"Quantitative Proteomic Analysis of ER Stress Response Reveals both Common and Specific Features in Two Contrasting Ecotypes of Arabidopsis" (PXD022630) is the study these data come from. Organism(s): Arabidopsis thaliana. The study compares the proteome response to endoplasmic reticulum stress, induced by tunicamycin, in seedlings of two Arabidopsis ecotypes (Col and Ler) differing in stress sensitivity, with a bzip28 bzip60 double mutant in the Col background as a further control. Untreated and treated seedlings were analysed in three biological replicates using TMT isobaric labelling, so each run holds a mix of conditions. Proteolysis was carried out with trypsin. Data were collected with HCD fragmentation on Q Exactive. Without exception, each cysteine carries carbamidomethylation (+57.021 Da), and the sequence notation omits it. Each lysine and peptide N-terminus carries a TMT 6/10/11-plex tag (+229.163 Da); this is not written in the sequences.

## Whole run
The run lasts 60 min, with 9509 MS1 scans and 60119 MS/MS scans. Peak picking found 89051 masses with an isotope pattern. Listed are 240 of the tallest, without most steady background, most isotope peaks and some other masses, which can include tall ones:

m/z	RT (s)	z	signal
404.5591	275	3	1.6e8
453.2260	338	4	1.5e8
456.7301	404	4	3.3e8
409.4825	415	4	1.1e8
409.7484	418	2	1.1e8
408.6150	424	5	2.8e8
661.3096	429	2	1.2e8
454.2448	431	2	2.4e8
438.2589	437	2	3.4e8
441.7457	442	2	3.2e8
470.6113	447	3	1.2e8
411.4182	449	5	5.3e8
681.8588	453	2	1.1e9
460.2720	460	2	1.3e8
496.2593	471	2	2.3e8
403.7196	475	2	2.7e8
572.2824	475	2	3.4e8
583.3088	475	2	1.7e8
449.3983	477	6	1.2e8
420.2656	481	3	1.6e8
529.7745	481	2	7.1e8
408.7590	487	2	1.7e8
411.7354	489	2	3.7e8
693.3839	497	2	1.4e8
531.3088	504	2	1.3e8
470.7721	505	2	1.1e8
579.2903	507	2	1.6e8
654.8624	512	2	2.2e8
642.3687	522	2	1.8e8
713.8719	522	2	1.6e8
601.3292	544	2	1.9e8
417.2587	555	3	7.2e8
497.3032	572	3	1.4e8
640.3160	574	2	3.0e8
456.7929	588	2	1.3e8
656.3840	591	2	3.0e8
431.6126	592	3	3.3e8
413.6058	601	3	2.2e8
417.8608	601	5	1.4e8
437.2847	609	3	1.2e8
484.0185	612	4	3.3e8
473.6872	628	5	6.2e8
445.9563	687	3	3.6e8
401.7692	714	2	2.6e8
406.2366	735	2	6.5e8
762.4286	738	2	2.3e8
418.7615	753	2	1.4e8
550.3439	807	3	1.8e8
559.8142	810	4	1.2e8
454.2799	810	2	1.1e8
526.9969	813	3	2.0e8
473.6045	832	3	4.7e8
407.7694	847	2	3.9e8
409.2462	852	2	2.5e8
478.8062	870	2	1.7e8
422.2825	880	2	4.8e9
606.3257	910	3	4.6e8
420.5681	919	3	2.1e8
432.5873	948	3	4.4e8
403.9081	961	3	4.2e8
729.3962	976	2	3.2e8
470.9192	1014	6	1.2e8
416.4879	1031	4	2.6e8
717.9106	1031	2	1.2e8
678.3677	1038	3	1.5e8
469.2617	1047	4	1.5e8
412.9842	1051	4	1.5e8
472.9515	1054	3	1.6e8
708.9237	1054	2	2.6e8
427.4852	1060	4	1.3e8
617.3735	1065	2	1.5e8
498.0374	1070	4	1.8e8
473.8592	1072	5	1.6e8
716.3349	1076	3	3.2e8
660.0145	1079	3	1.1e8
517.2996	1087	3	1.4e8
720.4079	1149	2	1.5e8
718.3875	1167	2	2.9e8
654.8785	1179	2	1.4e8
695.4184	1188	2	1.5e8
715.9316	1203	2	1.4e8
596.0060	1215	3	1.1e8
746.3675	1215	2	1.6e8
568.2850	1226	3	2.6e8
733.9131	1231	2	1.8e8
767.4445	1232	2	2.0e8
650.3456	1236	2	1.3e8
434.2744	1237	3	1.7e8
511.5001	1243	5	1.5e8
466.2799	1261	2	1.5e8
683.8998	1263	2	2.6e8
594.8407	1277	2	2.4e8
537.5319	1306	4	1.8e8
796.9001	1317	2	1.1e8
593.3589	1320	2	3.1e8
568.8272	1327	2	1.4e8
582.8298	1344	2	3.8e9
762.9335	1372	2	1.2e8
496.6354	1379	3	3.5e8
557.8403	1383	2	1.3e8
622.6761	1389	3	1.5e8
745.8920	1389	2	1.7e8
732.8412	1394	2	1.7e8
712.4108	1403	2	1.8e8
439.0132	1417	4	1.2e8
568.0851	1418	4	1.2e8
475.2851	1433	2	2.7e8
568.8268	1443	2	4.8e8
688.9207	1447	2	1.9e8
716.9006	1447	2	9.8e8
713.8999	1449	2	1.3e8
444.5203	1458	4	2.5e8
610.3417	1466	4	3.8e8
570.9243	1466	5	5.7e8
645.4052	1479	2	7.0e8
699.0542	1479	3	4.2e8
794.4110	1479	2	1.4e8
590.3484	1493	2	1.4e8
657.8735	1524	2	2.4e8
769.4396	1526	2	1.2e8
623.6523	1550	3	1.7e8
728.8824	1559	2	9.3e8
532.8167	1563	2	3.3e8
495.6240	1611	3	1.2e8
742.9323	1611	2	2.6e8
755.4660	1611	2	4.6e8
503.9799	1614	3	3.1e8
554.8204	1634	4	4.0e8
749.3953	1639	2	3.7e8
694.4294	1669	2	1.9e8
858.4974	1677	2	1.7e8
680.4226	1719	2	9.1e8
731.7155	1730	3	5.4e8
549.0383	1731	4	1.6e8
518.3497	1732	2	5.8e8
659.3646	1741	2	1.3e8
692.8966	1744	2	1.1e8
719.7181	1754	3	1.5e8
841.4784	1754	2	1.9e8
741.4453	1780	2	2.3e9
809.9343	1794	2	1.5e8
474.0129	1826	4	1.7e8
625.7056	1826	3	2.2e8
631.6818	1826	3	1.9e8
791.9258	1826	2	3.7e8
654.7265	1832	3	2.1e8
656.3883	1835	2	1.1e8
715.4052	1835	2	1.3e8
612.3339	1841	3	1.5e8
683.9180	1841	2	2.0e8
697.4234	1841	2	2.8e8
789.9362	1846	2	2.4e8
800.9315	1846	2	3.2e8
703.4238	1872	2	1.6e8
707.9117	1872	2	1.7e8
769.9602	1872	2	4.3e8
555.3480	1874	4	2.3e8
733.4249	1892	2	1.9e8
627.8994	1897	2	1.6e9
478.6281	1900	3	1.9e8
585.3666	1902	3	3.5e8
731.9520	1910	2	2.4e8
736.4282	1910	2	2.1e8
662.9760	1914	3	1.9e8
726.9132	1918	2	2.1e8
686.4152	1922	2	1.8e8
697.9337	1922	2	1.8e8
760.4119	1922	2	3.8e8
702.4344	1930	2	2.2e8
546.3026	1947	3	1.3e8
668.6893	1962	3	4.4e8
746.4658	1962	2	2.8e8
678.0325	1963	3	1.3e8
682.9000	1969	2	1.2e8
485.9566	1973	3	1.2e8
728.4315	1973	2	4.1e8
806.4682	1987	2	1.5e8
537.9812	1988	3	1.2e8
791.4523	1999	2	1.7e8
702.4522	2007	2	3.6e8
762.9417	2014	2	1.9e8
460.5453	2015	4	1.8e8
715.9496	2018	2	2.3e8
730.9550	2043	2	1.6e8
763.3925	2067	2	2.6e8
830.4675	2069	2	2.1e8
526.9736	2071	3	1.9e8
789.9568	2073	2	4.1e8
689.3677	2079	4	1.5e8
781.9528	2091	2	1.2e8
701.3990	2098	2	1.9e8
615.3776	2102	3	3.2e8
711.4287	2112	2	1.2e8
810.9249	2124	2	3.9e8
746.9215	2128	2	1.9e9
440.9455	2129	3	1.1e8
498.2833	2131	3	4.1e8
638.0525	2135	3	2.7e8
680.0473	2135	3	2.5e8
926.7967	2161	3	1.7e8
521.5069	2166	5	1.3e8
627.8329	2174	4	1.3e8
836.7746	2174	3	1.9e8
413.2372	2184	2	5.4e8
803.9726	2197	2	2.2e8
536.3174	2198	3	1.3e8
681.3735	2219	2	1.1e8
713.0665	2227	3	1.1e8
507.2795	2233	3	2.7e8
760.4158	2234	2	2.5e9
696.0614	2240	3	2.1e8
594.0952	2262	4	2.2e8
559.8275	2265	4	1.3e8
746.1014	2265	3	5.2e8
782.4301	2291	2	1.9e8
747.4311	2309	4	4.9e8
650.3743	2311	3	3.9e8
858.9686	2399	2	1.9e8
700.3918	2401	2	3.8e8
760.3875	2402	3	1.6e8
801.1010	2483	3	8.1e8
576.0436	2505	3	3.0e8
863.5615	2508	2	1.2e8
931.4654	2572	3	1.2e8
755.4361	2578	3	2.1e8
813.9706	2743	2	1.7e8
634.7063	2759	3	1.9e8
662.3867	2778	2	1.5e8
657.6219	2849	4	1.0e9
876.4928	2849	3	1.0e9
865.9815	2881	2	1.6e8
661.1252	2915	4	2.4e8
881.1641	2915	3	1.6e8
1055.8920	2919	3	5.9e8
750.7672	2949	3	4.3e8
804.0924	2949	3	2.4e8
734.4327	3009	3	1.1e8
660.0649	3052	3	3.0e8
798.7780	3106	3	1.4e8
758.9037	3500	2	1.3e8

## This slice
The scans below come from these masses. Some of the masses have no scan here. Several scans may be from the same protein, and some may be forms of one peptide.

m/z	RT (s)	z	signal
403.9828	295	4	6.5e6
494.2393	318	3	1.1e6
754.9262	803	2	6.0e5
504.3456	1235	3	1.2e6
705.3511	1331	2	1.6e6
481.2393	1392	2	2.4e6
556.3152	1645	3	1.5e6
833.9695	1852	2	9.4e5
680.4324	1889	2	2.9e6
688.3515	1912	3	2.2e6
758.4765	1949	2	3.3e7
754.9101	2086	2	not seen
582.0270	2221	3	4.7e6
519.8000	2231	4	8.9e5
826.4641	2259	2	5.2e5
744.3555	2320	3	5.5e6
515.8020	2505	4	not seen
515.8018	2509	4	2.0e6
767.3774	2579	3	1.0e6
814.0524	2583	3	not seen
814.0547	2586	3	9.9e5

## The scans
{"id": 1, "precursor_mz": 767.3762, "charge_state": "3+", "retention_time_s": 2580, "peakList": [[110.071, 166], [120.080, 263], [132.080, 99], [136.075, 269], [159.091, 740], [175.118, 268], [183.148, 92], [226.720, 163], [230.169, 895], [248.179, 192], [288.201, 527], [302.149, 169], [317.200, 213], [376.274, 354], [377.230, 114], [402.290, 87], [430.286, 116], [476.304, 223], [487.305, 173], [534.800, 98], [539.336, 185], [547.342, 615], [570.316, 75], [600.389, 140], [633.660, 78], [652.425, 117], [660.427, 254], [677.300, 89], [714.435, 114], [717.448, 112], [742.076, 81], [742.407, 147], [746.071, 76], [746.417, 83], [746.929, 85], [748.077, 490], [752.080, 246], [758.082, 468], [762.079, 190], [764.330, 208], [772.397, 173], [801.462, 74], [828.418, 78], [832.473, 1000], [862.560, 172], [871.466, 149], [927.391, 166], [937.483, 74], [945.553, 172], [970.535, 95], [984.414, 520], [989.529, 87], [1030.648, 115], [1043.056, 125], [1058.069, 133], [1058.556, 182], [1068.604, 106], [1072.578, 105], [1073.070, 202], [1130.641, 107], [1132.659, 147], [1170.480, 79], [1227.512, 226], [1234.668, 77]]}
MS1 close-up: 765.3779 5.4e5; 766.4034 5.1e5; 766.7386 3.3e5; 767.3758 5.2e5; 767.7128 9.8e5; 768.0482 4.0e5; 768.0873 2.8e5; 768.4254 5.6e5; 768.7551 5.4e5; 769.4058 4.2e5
Top hit: FVAIGDLQGWGYSNCDIR
Confidence: 0.99
What each peak is: 175.118 (y1 +R) | 288.201 (y2 +I) | 677.300 (y5 +NCD) | 764.330 (y6 +S) | 927.391 (y7 +Y) | 984.414 (y8 +G) | 1170.480 (y9 +W) | 1227.512 (y10 +G) | 476.304 (b2 +FV) | 547.342 (b3 +A) | 660.427 (b4 +I) | 717.448 (b5 +G) | 832.473 (b6 +D) | 945.553 (b7 +L) | 1130.641 (b9 +QG) | 120.080 (F immonium) | 136.075 (Y immonium) | 159.091 (W immonium) | 230.169 (cleaved tag)

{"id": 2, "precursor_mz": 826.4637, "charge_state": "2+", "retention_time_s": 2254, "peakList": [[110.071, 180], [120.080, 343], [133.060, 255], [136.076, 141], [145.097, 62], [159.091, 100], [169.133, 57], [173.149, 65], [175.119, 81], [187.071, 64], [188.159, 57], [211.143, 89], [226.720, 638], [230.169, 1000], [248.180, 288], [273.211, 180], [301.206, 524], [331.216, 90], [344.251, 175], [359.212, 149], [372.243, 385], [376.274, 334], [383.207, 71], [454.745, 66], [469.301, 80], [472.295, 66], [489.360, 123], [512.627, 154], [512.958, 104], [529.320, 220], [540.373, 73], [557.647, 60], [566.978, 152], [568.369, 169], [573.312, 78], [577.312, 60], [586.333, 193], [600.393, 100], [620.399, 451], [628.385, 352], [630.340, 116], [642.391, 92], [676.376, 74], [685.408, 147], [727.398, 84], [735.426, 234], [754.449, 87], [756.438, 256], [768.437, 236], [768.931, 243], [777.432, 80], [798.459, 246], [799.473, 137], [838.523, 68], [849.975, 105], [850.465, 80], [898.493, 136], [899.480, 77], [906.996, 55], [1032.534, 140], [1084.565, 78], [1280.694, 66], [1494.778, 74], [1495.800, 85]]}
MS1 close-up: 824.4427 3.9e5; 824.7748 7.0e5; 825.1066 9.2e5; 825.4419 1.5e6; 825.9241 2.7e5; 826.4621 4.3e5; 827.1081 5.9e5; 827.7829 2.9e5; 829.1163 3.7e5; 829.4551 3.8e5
Top hit: AAPVWYN(deam)MLK
Confidence: 0.99
What each peak is: 376.274 (y1 +K) | 489.360 (y2 +L) | 620.399 (y3 +M) | 735.426 (y4 +N(deam)) | 898.493 (y5 +Y) | 1084.565 (y6 +W) | 1280.694 (y8 +PV) | 676.376 (y9^2 +A) | 301.206 (b1 +A) | 372.243 (b2 +A) | 469.301 (b3 +P) | 568.369 (b4 +V) | 754.449 (b5 +W) | 1032.534 (b7 +YN(deam)) | 899.480 (b6-H2O) | 273.211 (a1) | 344.251 (a2) | 540.373 (a4) | 383.207 (int PVW) | 136.076 (Y immonium) | 159.091 (W immonium) | 230.169 (cleaved tag)

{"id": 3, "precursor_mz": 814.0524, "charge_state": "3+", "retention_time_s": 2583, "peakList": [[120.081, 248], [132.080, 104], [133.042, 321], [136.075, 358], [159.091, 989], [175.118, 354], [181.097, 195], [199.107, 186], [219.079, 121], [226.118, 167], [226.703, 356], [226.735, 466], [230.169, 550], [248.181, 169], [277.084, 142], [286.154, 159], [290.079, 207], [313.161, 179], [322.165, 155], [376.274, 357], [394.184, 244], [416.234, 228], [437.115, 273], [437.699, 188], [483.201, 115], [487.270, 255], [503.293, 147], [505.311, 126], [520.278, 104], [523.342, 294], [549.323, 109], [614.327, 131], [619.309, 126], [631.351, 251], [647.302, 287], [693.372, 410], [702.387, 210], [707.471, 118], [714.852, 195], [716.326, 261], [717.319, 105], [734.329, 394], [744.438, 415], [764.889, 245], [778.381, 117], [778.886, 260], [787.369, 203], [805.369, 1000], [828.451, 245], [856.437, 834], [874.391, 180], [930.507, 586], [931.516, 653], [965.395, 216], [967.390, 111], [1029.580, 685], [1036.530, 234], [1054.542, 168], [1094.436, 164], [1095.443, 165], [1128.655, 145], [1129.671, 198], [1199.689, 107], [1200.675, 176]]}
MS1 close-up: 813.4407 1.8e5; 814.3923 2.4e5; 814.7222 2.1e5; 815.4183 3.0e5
Top hit: DAACSACEM(ox)AVVWIQSQLR
Confidence: 0.99
What each peak is: 175.118 (y1 +R) | 503.293 (y4 +SQL) | 631.351 (y5 +Q) | 744.438 (y6 +I) | 930.507 (y7 +W) | 1029.580 (y8 +V) | 1128.655 (y9 +V) | 1199.689 (y10 +A) | 416.234 (b2 +DA) | 487.270 (b3 +A) | 647.302 (b4 +C) | 734.329 (b5 +S) | 805.369 (b6 +A) | 965.395 (b7 +C) | 1094.436 (b8 +E) | 614.327 (y5-NH3) | 716.326 (b5-H2O) | 787.369 (b6-H2O) | 619.309 (a4) | 437.115 (int CEM(ox)) | 133.042 (C(cam) immonium) | 159.091 (W immonium) | 230.169 (cleaved tag) | 717.319 (b5-H2O+i) | 931.516 (y7+i) | 1095.443 (b8+i) | 1129.671 (y9+i)

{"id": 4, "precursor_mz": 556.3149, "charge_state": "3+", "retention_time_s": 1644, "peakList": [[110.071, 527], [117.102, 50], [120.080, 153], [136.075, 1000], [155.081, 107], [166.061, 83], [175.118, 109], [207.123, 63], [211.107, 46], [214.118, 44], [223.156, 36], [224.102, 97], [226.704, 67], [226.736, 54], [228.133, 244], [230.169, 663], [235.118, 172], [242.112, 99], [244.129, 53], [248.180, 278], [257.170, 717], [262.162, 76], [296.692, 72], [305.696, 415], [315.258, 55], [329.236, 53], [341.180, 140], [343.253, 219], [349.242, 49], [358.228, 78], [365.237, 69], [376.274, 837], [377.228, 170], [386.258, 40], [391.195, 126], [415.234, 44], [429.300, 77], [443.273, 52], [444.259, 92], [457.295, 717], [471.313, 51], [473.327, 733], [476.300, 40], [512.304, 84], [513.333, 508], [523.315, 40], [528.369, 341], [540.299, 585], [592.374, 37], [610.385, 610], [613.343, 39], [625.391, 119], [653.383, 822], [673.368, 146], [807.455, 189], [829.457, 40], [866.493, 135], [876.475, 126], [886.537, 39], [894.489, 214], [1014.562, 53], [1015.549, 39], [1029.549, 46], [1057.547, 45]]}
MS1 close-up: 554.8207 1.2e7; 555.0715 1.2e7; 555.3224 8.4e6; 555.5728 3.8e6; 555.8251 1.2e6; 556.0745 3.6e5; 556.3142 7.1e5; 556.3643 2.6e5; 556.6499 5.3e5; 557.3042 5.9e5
Top hit: FYLPGSYPHK
Confidence: 0.99
What each peak is: 376.274 (y1 +K) | 513.333 (y2 +H) | 257.170 (y2^2) | 610.385 (y3 +P) | 305.696 (y3^2) | 1014.562 (y7) | 540.299 (b2 +FY) | 653.383 (b3 +L) | 807.455 (b5 +PG) | 894.489 (b6 +S) | 1057.547 (b7 +Y) | 592.374 (y3-H2O) | 876.475 (b6-H2O) | 349.242 (a1) | 512.304 (a2) | 625.391 (a3) | 866.493 (a6) | 1029.549 (a7) | 155.081 (int PG) | 207.123 (int PH-CO) | 224.102 (int PGS-H2O) | 235.118 (int PH) | 242.112 (int PGS) | 110.071 (H immonium) | 120.080 (F immonium) | 136.075 (Y immonium) | 230.169 (cleaved tag) | 1015.549 (y7+i)

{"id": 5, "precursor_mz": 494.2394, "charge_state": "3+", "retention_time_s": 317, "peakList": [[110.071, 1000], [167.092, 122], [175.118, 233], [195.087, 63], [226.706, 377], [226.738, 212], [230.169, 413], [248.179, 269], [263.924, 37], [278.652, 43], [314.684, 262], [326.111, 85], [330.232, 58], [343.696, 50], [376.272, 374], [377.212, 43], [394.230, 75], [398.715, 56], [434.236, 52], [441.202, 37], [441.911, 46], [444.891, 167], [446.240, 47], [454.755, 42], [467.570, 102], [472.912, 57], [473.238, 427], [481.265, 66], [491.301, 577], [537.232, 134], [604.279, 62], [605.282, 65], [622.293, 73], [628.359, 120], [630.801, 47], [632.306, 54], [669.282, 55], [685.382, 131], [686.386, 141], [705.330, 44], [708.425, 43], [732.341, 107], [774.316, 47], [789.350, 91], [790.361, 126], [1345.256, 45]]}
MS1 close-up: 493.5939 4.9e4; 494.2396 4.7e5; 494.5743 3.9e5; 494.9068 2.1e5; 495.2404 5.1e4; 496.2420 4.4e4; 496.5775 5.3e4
Top hit: M(ox)CMQGHDK
Confidence: 0.99
What each peak is: 376.272 (y1 +K) | 491.301 (y2 +D) | 628.359 (y3 +H) | 314.684 (y3^2) | 685.382 (y4 +G) | 537.232 (b2 +M(ox)C) | 398.715 (y5-NH3^2) | 473.238 (b2-CH4SO) | 604.279 (b3-CH4SO) | 732.341 (b4-CH4SO) | 789.350 (b5-CH4SO) | 472.912 (prec-CH4SO^3) | 110.071 (H immonium) | 230.169 (cleaved tag)

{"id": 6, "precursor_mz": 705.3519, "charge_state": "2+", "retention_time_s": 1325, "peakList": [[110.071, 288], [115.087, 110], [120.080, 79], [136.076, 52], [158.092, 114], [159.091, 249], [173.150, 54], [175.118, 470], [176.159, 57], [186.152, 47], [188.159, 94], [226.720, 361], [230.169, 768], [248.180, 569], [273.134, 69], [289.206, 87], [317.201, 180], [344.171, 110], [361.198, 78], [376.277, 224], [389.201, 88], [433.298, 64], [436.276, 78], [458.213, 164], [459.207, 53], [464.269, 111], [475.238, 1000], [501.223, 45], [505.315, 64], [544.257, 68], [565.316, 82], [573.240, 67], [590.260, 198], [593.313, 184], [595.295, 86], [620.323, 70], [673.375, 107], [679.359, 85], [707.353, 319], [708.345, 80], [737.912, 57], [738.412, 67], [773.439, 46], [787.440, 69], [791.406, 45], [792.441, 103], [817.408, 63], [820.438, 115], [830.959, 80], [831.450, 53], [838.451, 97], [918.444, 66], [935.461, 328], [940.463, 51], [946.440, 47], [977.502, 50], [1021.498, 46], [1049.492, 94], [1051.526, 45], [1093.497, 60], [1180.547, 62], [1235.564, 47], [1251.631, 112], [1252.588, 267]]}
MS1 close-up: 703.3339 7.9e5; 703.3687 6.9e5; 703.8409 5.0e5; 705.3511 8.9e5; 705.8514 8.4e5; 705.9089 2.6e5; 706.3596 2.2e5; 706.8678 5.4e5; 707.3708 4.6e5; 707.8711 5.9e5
Top hit: SFEDLNNWR
Confidence: 0.99
What each peak is: 175.118 (y1 +R) | 361.198 (y2 +W) | 475.238 (y3 +N) | 817.408 (y6 +DLN) | 946.440 (y7 +E) | 1093.497 (y8 +F) | 317.201 (b1 +S) | 464.269 (b2 +F) | 593.313 (b3 +E) | 708.345 (b4 +D) | 935.461 (b6 +LN) | 1049.492 (b7 +N) | 1235.564 (b8 +W) | 158.092 (y1-NH3) | 344.171 (y2-NH3) | 458.213 (y3-NH3) | 918.444 (b6-NH3) | 289.206 (a1) | 436.276 (a2) | 565.316 (a3) | 1021.498 (a7) | 120.080 (F immonium) | 159.091 (W immonium) | 230.169 (cleaved tag)

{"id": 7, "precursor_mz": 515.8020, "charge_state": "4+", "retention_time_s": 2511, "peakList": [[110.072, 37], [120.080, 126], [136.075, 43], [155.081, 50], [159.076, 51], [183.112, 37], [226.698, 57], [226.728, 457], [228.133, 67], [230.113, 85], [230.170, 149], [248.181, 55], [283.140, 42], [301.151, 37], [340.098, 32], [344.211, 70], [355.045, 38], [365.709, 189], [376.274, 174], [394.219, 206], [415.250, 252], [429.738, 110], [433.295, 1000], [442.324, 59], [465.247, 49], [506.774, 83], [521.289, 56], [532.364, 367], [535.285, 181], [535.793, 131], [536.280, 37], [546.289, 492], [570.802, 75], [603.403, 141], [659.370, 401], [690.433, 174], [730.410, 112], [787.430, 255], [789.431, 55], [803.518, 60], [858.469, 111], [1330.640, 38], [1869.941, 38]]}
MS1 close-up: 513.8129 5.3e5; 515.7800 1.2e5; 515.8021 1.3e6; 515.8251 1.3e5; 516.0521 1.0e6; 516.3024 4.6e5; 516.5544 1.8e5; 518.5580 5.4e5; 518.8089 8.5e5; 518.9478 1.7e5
Top hit: NAMLAGAATGAVLSAVGK
Confidence: 0.99
What each peak is: 376.274 (y1 +K) | 433.295 (y2 +G) | 532.364 (y3 +V) | 603.403 (y4 +A) | 690.433 (y5 +S) | 803.518 (y6 +L) | 344.211 (b1 +N) | 415.250 (b2 +A) | 546.289 (b3 +M) | 659.370 (b4 +L) | 730.410 (b5 +A) | 787.430 (b6 +G) | 858.469 (b7 +A) | 159.076 (int TG) | 228.133 (int GAV) | 230.113 (int ATG) | 301.151 (int GAAT) | 230.170 (cleaved tag)

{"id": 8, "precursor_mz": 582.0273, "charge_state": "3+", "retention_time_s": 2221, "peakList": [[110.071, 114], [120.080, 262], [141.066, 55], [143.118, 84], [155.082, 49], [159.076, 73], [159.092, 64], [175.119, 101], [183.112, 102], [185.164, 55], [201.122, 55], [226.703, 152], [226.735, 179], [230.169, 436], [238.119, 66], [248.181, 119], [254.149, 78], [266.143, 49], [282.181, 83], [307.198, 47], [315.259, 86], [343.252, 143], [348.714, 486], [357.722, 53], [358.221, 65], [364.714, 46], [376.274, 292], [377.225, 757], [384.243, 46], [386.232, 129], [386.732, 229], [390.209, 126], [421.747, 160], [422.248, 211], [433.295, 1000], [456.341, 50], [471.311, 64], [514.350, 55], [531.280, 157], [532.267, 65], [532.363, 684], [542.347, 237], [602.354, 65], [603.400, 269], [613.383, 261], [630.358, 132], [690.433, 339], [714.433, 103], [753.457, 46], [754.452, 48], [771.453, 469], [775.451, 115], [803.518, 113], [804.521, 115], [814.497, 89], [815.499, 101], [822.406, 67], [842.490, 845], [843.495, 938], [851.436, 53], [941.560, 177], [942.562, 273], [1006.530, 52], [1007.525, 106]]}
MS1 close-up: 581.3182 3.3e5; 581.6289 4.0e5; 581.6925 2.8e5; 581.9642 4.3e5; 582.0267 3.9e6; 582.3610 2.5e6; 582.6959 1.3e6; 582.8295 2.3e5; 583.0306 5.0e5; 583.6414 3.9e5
Relative to scan 7, the neutral mass is about 316.12 Da lighter. Recurring here: scan 7's y1, y2, y3, y4, y5 and y6. Moved by the same mass: scan 7's b4 to 343.252 (b1 here), b6 to 471.311 (b3 here), b7 to 542.347 (b4 here).
Top hit: LAGAATGAVLSAVGK
Confidence: 0.99
What each peak is: 376.274 (y1 +K) | 433.295 (y2 +G) | 532.363 (y3 +V) | 603.400 (y4 +A) | 690.433 (y5 +S) | 803.518 (y6 +L) | 343.252 (b1 +L) | 471.311 (b3 +AG) | 542.347 (b4 +A) | 613.383 (b5 +A) | 714.433 (b6 +T) | 771.453 (b7 +G) | 842.490 (b8 +A) | 941.560 (b9 +V) | 514.350 (y3-H2O) | 315.259 (a1) | 814.497 (a8) | 141.066 (int TG-H2O) | 159.076 (int TG) | 183.112 (int LS-H2O) | 201.122 (int LS) | 230.169 (cleaved tag) | 804.521 (y6+i)

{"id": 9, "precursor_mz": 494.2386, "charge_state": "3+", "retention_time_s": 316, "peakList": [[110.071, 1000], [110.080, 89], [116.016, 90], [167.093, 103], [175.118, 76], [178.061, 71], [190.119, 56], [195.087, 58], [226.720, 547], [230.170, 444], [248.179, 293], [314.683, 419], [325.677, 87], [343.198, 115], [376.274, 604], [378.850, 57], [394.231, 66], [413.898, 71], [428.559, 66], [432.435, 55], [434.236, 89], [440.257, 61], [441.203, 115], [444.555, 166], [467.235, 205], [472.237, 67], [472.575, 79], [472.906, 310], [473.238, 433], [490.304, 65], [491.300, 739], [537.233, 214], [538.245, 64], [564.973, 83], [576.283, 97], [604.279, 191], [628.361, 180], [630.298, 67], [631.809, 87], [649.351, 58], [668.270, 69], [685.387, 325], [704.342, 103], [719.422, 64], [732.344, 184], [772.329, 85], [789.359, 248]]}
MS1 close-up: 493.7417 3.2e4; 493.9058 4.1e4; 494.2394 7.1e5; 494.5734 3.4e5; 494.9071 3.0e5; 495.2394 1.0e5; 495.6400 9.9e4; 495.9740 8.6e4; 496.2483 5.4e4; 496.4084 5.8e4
Same precursor as scan 5 and at about the same time. The peaks in common include that scan's b2, y1, y2, y3, y3^2 and y4.
Top hit: M(ox)CMQGHDK
Confidence: 0.98
What each peak is: 376.274 (y1 +K) | 491.300 (y2 +D) | 628.361 (y3 +H) | 314.683 (y3^2) | 685.387 (y4 +G) | 343.198 (y4^2) | 537.233 (b2 +M(ox)C) | 668.270 (b3 +M) | 473.238 (b2-CH4SO) | 604.279 (b3-CH4SO) | 732.344 (b4-CH4SO) | 789.359 (b5-CH4SO) | 472.906 (prec-CH4SO^3) | 167.093 (int GH-CO) | 195.087 (int GH) | 110.071 (H immonium) | 230.170 (cleaved tag) | 538.245 (b2+i)

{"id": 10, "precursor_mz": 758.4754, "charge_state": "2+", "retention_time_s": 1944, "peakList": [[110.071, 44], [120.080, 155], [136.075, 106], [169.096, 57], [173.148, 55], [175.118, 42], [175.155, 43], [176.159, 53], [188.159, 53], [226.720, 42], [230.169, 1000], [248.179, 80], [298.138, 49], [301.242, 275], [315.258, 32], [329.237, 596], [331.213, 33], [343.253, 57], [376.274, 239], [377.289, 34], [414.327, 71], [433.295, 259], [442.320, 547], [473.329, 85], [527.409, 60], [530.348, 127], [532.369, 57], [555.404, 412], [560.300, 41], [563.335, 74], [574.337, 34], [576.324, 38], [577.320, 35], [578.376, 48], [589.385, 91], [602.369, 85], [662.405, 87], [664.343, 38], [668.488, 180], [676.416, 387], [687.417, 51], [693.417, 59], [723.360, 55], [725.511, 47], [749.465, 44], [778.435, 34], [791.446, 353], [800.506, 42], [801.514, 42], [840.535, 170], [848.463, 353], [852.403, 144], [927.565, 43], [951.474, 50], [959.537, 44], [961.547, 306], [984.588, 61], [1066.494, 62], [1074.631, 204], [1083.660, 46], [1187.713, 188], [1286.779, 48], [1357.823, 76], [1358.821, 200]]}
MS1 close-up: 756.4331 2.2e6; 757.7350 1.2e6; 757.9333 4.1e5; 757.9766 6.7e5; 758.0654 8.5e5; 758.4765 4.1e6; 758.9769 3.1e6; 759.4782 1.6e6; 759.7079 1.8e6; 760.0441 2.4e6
Top hit: VIILGDSGVGK
Confidence: 0.65
Lower-ranked matches: VLLIGDSGVGK, probability 0.35
What each peak is (top candidate): 376.274 (y1 +K) | 433.295 (y2 +G) | 589.385 (y4 +GV) | 676.416 (y5 +S) | 791.446 (y6 +D) | 848.463 (y7 +G) | 961.547 (y8 +L) | 1074.631 (y9 +I) | 1187.713 (y10 +I) | 329.237 (b1 +V) | 442.320 (b2 +I) | 555.404 (b3 +I) | 668.488 (b4 +L) | 725.511 (b5 +G) | 840.535 (b6 +D) | 927.565 (b7 +S) | 984.588 (b8 +G) | 1083.660 (b9 +V) | 301.242 (a1) | 414.327 (a2) | 527.409 (a3) | 749.465 (prec-H2O^2) | 230.169 (cleaved tag)

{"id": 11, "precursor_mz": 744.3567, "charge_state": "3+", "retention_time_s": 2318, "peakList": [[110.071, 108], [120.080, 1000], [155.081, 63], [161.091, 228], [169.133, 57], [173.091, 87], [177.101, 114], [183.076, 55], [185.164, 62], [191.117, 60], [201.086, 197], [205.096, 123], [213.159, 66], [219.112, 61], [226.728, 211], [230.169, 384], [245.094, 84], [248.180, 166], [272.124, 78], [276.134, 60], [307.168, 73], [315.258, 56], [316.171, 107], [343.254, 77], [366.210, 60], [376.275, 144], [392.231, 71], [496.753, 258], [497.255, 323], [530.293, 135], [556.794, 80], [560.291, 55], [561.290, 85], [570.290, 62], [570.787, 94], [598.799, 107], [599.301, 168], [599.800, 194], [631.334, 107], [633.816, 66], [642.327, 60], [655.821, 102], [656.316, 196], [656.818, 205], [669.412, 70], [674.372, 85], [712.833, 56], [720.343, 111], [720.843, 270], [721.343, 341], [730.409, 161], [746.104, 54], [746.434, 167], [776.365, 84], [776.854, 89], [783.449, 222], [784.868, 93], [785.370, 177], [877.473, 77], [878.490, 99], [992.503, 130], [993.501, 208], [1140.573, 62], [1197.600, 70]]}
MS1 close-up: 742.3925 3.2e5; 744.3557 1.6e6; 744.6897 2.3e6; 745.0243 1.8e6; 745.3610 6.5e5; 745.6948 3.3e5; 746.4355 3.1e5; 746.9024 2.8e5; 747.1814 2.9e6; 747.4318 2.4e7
Top hit: YHTVFDFGNEQVGFAEAA
Confidence: 0.99
What each peak is: 161.091 (y2 +AA) | 530.293 (b2 +YH) | 631.334 (b3 +T) | 316.171 (b3^2) | 730.409 (b4 +V) | 877.473 (b5 +F) | 992.503 (b6 +D) | 496.753 (b6^2) | 570.290 (b7^2 +F) | 598.799 (b8^2 +G) | 655.821 (b9^2 +N) | 720.343 (b10^2 +E) | 272.124 (y3-H2O) | 307.168 (b3-H2O^2) | 561.290 (b7-H2O^2) | 276.134 (int GFA) | 110.071 (H immonium) | 120.080 (F immonium) | 230.169 (cleaved tag)

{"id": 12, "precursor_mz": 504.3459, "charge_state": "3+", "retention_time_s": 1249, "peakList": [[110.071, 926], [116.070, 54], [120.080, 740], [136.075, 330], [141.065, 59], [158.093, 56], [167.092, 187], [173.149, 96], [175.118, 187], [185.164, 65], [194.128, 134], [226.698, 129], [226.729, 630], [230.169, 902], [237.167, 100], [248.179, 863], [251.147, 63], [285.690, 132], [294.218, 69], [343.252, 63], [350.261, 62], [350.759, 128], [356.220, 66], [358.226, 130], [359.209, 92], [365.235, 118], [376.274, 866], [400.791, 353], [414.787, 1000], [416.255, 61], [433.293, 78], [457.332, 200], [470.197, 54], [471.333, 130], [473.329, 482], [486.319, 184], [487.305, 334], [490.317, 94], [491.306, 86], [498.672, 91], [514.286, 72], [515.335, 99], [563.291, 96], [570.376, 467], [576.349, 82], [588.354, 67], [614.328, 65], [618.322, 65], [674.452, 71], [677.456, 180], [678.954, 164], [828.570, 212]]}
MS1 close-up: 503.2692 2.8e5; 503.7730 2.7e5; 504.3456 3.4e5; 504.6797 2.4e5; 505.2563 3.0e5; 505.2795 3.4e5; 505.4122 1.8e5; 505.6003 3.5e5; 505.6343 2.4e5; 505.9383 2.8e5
Top hit: KLQIPPK
Confidence: 0.99
What each peak is: 376.274 (y1 +K) | 473.329 (y2 +P) | 237.167 (y2^2) | 570.376 (y3 +P) | 285.690 (y3^2) | 294.218 (b1^2 +K) | 350.759 (b2^2 +L) | 828.570 (b3 +Q) | 414.787 (b3^2) | 471.333 (b4^2 +I) | 498.672 (prec-NH3^3) | 230.169 (cleaved tag)

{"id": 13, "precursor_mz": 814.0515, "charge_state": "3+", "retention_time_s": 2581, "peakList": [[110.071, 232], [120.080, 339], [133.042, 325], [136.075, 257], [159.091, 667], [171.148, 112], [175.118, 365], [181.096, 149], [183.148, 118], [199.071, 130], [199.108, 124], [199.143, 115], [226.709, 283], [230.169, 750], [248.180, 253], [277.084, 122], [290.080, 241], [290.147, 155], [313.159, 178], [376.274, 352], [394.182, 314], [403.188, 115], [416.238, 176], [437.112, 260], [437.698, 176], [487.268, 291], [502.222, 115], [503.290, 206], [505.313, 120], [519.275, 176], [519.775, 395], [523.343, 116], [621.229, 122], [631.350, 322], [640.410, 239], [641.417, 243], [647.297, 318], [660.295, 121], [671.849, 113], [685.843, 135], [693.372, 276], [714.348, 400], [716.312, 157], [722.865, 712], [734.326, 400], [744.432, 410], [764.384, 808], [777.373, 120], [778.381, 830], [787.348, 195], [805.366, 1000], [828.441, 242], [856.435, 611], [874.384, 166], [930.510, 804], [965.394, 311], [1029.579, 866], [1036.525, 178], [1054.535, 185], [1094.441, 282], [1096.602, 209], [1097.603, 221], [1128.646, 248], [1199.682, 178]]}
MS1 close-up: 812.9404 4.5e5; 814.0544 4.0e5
Same precursor as scan 3 and at about the same time. Shared peaks include that scan's y1, y4, y5, y6, y7, y8, y9 and y10.
Top hit: DAACSACEM(ox)AVVWIQSQLR
Confidence: 0.99
What each peak is: 175.118 (y1 +R) | 503.290 (y4 +SQL) | 631.350 (y5 +Q) | 744.432 (y6 +I) | 930.510 (y7 +W) | 1029.579 (y8 +V) | 1128.646 (y9 +V) | 1199.682 (y10 +A) | 487.268 (b3 +DAA) | 647.297 (b4 +C) | 734.326 (b5 +S) | 805.366 (b6 +A) | 965.394 (b7 +C) | 1094.441 (b8 +E) | 777.373 (a6) | 437.112 (int CEM(ox)) | 133.042 (C(cam) immonium) | 159.091 (W immonium) | 230.169 (cleaved tag)

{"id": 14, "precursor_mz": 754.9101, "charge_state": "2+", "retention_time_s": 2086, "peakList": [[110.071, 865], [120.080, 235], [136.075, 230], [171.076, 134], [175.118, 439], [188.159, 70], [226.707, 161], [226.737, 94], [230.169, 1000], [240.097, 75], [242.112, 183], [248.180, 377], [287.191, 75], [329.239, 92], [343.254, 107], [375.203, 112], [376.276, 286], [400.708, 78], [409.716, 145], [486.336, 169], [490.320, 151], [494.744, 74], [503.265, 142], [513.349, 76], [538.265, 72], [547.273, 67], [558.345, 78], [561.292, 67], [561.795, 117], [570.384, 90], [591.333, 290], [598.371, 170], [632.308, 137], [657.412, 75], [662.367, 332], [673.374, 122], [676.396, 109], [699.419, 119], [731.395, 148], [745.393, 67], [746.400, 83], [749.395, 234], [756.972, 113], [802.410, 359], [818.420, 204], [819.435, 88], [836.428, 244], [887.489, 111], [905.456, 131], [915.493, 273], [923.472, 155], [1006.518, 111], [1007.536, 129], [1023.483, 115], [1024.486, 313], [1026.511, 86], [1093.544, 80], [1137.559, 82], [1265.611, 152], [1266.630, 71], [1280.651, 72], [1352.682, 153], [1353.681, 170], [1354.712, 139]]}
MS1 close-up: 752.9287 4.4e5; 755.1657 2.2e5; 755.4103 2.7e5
Top hit: SADEIYDLVVR
Confidence: 0.90
What each peak is: 175.118 (y1 +R) | 486.336 (y4 +LVV) | 561.292 (y9^2) | 503.265 (b3 +SAD) | 632.308 (b4 +E) | 745.393 (b5 +I) | 1023.483 (b7 +YD) | 746.400 (prec-NH3^2) | 136.075 (Y immonium) | 230.169 (cleaved tag)

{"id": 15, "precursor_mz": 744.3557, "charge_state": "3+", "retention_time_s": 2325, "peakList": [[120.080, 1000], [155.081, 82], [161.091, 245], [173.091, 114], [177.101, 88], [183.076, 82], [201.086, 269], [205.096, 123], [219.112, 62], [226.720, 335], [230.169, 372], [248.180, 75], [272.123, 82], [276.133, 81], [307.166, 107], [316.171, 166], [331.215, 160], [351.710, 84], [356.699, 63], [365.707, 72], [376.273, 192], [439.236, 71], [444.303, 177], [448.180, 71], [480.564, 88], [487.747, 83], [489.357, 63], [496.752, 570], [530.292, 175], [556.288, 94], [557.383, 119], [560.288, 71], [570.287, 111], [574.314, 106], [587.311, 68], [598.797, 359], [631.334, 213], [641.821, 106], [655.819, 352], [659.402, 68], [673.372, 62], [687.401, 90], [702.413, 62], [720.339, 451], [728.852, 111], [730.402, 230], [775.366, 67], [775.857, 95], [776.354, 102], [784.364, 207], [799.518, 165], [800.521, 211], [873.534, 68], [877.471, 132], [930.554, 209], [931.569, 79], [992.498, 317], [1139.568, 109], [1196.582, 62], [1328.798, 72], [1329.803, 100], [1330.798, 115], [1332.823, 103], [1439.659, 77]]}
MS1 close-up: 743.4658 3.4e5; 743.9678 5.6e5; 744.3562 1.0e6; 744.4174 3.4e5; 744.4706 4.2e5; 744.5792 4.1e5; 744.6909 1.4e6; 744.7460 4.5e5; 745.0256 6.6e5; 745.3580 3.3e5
Same precursor as scan 11 and at about the same time. Recurring here: that scan's b5, b6, b6^2, b7^2, b8^2, b9^2, b10^2 and y2.
Top hit: YHTVFDFGNEQVGFAEAA
Confidence: 0.99
What each peak is: 161.091 (y2 +AA) | 530.292 (b2 +YH) | 631.334 (b3 +T) | 316.171 (b3^2) | 730.402 (b4 +V) | 365.707 (b4^2) | 877.471 (b5 +F) | 439.236 (b5^2) | 992.498 (b6 +D) | 496.752 (b6^2) | 1139.568 (b7 +F) | 570.287 (b7^2) | 1196.582 (b8 +G) | 598.797 (b8^2) | 655.819 (b9^2 +N) | 1439.659 (b10 +E) | 720.339 (b10^2) | 784.364 (b11^2 +Q) | 272.123 (y3-H2O) | 775.366 (y8-NH3) | 307.166 (b3-H2O^2) | 356.699 (b4-H2O^2) | 487.747 (b6-H2O^2) | 775.857 (b11-NH3^2) | 702.413 (a4) | 173.091 (int AE-CO) | 177.101 (int FG-CO) | 183.076 (int AE-H2O) | 201.086 (int AE) | 205.096 (int FG) | 219.112 (int FA) | 276.133 (int GFA) | 448.180 (int FGNE) | 120.080 (F immonium) | 230.169 (cleaved tag) | 776.354 (b11-NH3^2+i)

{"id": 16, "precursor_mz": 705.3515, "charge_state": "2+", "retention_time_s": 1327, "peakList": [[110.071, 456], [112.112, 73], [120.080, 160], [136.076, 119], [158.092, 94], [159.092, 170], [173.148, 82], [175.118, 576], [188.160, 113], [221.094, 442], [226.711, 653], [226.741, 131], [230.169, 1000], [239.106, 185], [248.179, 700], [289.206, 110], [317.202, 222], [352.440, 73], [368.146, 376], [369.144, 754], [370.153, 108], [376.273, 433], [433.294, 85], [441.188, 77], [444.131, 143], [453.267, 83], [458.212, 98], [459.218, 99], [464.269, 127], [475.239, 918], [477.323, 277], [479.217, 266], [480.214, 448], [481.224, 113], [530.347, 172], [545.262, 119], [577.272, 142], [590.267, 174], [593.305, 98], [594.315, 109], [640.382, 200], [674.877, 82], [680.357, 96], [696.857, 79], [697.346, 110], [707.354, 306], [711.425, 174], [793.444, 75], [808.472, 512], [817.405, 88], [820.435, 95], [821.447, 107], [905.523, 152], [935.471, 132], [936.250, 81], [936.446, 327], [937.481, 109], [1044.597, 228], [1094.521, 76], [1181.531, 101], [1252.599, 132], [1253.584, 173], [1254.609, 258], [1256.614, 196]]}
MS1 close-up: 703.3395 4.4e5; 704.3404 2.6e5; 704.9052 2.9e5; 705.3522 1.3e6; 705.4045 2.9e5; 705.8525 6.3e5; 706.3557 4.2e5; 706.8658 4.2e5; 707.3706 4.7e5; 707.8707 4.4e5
The same precursor as scan 6 and at about the same time. The peaks in common include that scan's b1, b2, b3, b6, y1, y3 and y6.
Top hit: SFEDLNNWR
Confidence: 0.99
What each peak is: 175.118 (y1 +R) | 475.239 (y3 +NW) | 817.405 (y6 +DLN) | 317.202 (b1 +S) | 464.269 (b2 +F) | 593.305 (b3 +E) | 935.471 (b6 +DLN) | 158.092 (y1-NH3) | 458.212 (y3-NH3) | 289.206 (a1) | 696.857 (prec-NH3^2) | 120.080 (F immonium) | 159.092 (W immonium) | 230.169 (cleaved tag)

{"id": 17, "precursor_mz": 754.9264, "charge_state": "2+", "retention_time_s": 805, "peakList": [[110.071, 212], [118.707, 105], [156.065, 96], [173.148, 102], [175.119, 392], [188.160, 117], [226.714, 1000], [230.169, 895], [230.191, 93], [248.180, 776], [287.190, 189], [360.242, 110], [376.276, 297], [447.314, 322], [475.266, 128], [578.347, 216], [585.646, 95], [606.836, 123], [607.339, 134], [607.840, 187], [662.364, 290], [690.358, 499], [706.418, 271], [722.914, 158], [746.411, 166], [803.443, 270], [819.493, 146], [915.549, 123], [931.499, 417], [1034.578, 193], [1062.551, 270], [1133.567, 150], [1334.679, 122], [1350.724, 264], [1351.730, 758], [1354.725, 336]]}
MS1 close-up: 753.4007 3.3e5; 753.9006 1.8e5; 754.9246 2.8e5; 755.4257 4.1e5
Top hit: GTSSQLQMAK
Confidence: 0.99
What each peak is: 376.276 (y1 +K) | 447.314 (y2 +A) | 578.347 (y3 +M) | 706.418 (y4 +Q) | 819.493 (y5 +L) | 1034.578 (y7 +SQ) | 287.190 (b1 +G) | 475.266 (b3 +TS) | 690.358 (b5 +SQ) | 803.443 (b6 +L) | 931.499 (b7 +Q) | 1062.551 (b8 +M) | 1133.567 (b9 +A) | 360.242 (a2) | 662.364 (a5) | 746.411 (prec-NH3^2) | 230.169 (cleaved tag)

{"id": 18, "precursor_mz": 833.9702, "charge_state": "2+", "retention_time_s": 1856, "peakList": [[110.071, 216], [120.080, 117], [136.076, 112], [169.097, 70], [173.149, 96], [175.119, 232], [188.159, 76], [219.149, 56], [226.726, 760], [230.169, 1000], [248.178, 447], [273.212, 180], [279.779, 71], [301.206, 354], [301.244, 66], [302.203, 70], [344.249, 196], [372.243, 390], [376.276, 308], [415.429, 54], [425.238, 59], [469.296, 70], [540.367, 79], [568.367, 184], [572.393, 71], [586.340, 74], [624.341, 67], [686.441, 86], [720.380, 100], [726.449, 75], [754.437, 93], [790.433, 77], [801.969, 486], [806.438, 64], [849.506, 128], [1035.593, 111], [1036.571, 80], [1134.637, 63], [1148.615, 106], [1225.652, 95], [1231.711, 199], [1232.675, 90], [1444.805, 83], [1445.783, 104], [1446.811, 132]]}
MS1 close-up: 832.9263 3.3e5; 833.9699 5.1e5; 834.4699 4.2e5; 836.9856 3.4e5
Relative to scan 2, this peptide measures about 15.01 Da heavier. Shared peaks include that scan's b1, b2, b3, b4, b5 and y1.
Top hit: AAPVWYNM(ox)LK
Confidence: 0.99
What each peak is: 376.276 (y1 +K) | 301.206 (b1 +A) | 372.243 (b2 +A) | 469.296 (b3 +P) | 568.367 (b4 +V) | 754.437 (b5 +W) | 572.393 (y3-CH4SO) | 686.441 (y4-CH4SO) | 849.506 (y5-CH4SO) | 1035.593 (y6-CH4SO) | 1134.637 (y7-CH4SO) | 1231.711 (y8-CH4SO) | 273.212 (a1) | 344.249 (a2) | 540.367 (a4) | 726.449 (a5) | 801.969 (prec-CH4SO^2) | 136.076 (Y immonium) | 230.169 (cleaved tag) | 302.203 (b1+i)

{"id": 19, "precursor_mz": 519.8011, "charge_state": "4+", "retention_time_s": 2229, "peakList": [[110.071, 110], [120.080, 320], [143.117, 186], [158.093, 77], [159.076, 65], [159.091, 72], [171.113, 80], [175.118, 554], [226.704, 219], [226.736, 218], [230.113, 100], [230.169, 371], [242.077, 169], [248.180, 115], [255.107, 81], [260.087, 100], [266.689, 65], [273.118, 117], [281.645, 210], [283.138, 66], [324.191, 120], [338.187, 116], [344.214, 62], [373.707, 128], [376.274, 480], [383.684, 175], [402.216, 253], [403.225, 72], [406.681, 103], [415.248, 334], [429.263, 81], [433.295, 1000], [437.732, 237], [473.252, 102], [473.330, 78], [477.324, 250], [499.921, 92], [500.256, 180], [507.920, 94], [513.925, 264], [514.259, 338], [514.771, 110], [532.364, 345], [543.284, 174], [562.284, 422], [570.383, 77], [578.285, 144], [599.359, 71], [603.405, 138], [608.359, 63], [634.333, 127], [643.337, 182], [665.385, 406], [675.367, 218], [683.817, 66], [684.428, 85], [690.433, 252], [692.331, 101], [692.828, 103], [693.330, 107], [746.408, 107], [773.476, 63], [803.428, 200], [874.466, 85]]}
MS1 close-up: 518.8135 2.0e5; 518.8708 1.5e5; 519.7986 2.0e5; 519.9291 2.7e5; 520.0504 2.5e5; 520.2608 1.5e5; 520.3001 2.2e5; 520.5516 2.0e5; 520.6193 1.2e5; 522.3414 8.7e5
Compared with scan 7, this peptide measures about 16.00 Da heavier. Recurring here: scan 7's b1, b2, y1, y2, y3, y4 and y5. Moved by the same mass: scan 7's b3 to 562.284, b4 to 675.367, b5 to 746.408, b6 to 803.428, b7 to 874.466.
Top hit: NAM(ox)LAGAATGAVLSAVGK
Confidence: 0.99
What each peak is: 376.274 (y1 +K) | 433.295 (y2 +G) | 532.364 (y3 +V) | 266.689 (y3^2) | 603.405 (y4 +A) | 690.433 (y5 +S) | 344.214 (b1 +N) | 415.248 (b2 +A) | 562.284 (b3 +M(ox)) | 675.367 (b4 +L) | 746.408 (b5 +A) | 803.428 (b6 +G) | 874.466 (b7 +A) | 230.113 (int ATG) | 230.169 (cleaved tag)

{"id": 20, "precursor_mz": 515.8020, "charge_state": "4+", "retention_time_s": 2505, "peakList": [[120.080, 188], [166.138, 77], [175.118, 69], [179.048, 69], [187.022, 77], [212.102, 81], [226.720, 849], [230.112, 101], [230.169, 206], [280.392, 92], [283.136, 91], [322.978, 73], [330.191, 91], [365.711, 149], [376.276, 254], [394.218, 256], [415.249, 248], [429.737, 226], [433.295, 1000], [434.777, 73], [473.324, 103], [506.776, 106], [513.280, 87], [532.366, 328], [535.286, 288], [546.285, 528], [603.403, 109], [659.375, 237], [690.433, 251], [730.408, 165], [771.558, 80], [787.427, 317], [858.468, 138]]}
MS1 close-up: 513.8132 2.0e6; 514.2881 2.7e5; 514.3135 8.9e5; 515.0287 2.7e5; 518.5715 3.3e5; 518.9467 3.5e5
Same precursor as scan 7 and at about the same time. Shared peaks include that scan's b5, b6, b7, y1, y2, y3, y4 and y5.
Top hit: NAMLAGAATGAVLSAVGK
Confidence: 0.99
What each peak is: 376.276 (y1 +K) | 433.295 (y2 +G) | 532.366 (y3 +V) | 603.403 (y4 +A) | 690.433 (y5 +S) | 415.249 (b2 +NA) | 546.285 (b3 +M) | 659.375 (b4 +L) | 730.408 (b5 +A) | 787.427 (b6 +G) | 858.468 (b7 +A) | 212.102 (int ATG-H2O) | 230.112 (int ATG) | 230.169 (cleaved tag)

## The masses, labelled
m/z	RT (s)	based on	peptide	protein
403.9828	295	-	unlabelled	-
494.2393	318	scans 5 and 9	M(ox)CMQGHDK	CRAL-TRIO domain-containing protein (A0A178W2W3)
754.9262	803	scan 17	GTSSQLQMAK	KOC1
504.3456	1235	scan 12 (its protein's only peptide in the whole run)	KLQIPPK	PNSL4 (rests on one peptide)
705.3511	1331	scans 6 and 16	SFEDLNNWR	RABG3E
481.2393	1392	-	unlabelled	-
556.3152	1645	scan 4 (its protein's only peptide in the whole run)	FYLPGSYPHK	TMN11 (rests on one peptide)
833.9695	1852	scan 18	AAPVWYNM(ox)LK	APA1
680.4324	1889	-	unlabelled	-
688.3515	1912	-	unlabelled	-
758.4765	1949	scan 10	VIILGDSGVGK (I or L uncertain)	RABG3E (or a close relative)
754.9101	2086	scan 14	SADEIYDLVVR	KOC1
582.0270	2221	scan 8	LAGAATGAVLSAVGK	OEP161
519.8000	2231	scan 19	NAM(ox)LAGAATGAVLSAVGK	OEP161
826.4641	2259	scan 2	AAPVWYN(deam)MLK	APA1
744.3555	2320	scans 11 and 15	YHTVFDFGNEQVGFAEAA	APA1
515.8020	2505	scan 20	NAMLAGAATGAVLSAVGK	OEP161
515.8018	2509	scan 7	NAMLAGAATGAVLSAVGK	OEP161
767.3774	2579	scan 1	FVAIGDLQGWGYSNCDIR	CRAL-TRIO domain-containing protein (A0A178W2W3)
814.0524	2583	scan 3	DAACSACEM(ox)AVVWIQSQLR	APA1
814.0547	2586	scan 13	DAACSACEM(ox)AVVWIQSQLR	APA1

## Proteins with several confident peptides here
- Scans 1, 5 and 9: 2 peptides of CRAL-TRIO domain-containing protein (At1g01630, A0A178W2W3). These scans cover residues 101-108 and 153-170 of its 255 residues.
- Scans 2, 3, 11, 13, 15 and 18: 3 peptides of Aspartic proteinase A1 (APA1, O65390). These scans cover residues 202-211, 377-395 and 489-506 of its 506 residues.
- Scans 6, 10 and 16: 2 peptides of Ras-related protein RABG3e (RABG3E, Q9XI98). These scans cover residues 11-21 and 95-103 of its 206 residues. 1 of the peptides could also come from a close relative.
- Scans 7, 8, 19 and 20: 2 peptides of Outer envelope pore protein 16-1, chloroplastic (OEP161, Q9ZV24). These scans cover residues 102-119 of its 148 residues.
- Scans 14 and 17: 2 peptides of Protein KINASE OF THE OUTER CHLOROPLAST MEMBRANE 1 (KOC1, Q8RWX4). These scans cover residues 253-263 and 452-461 of its 611 residues.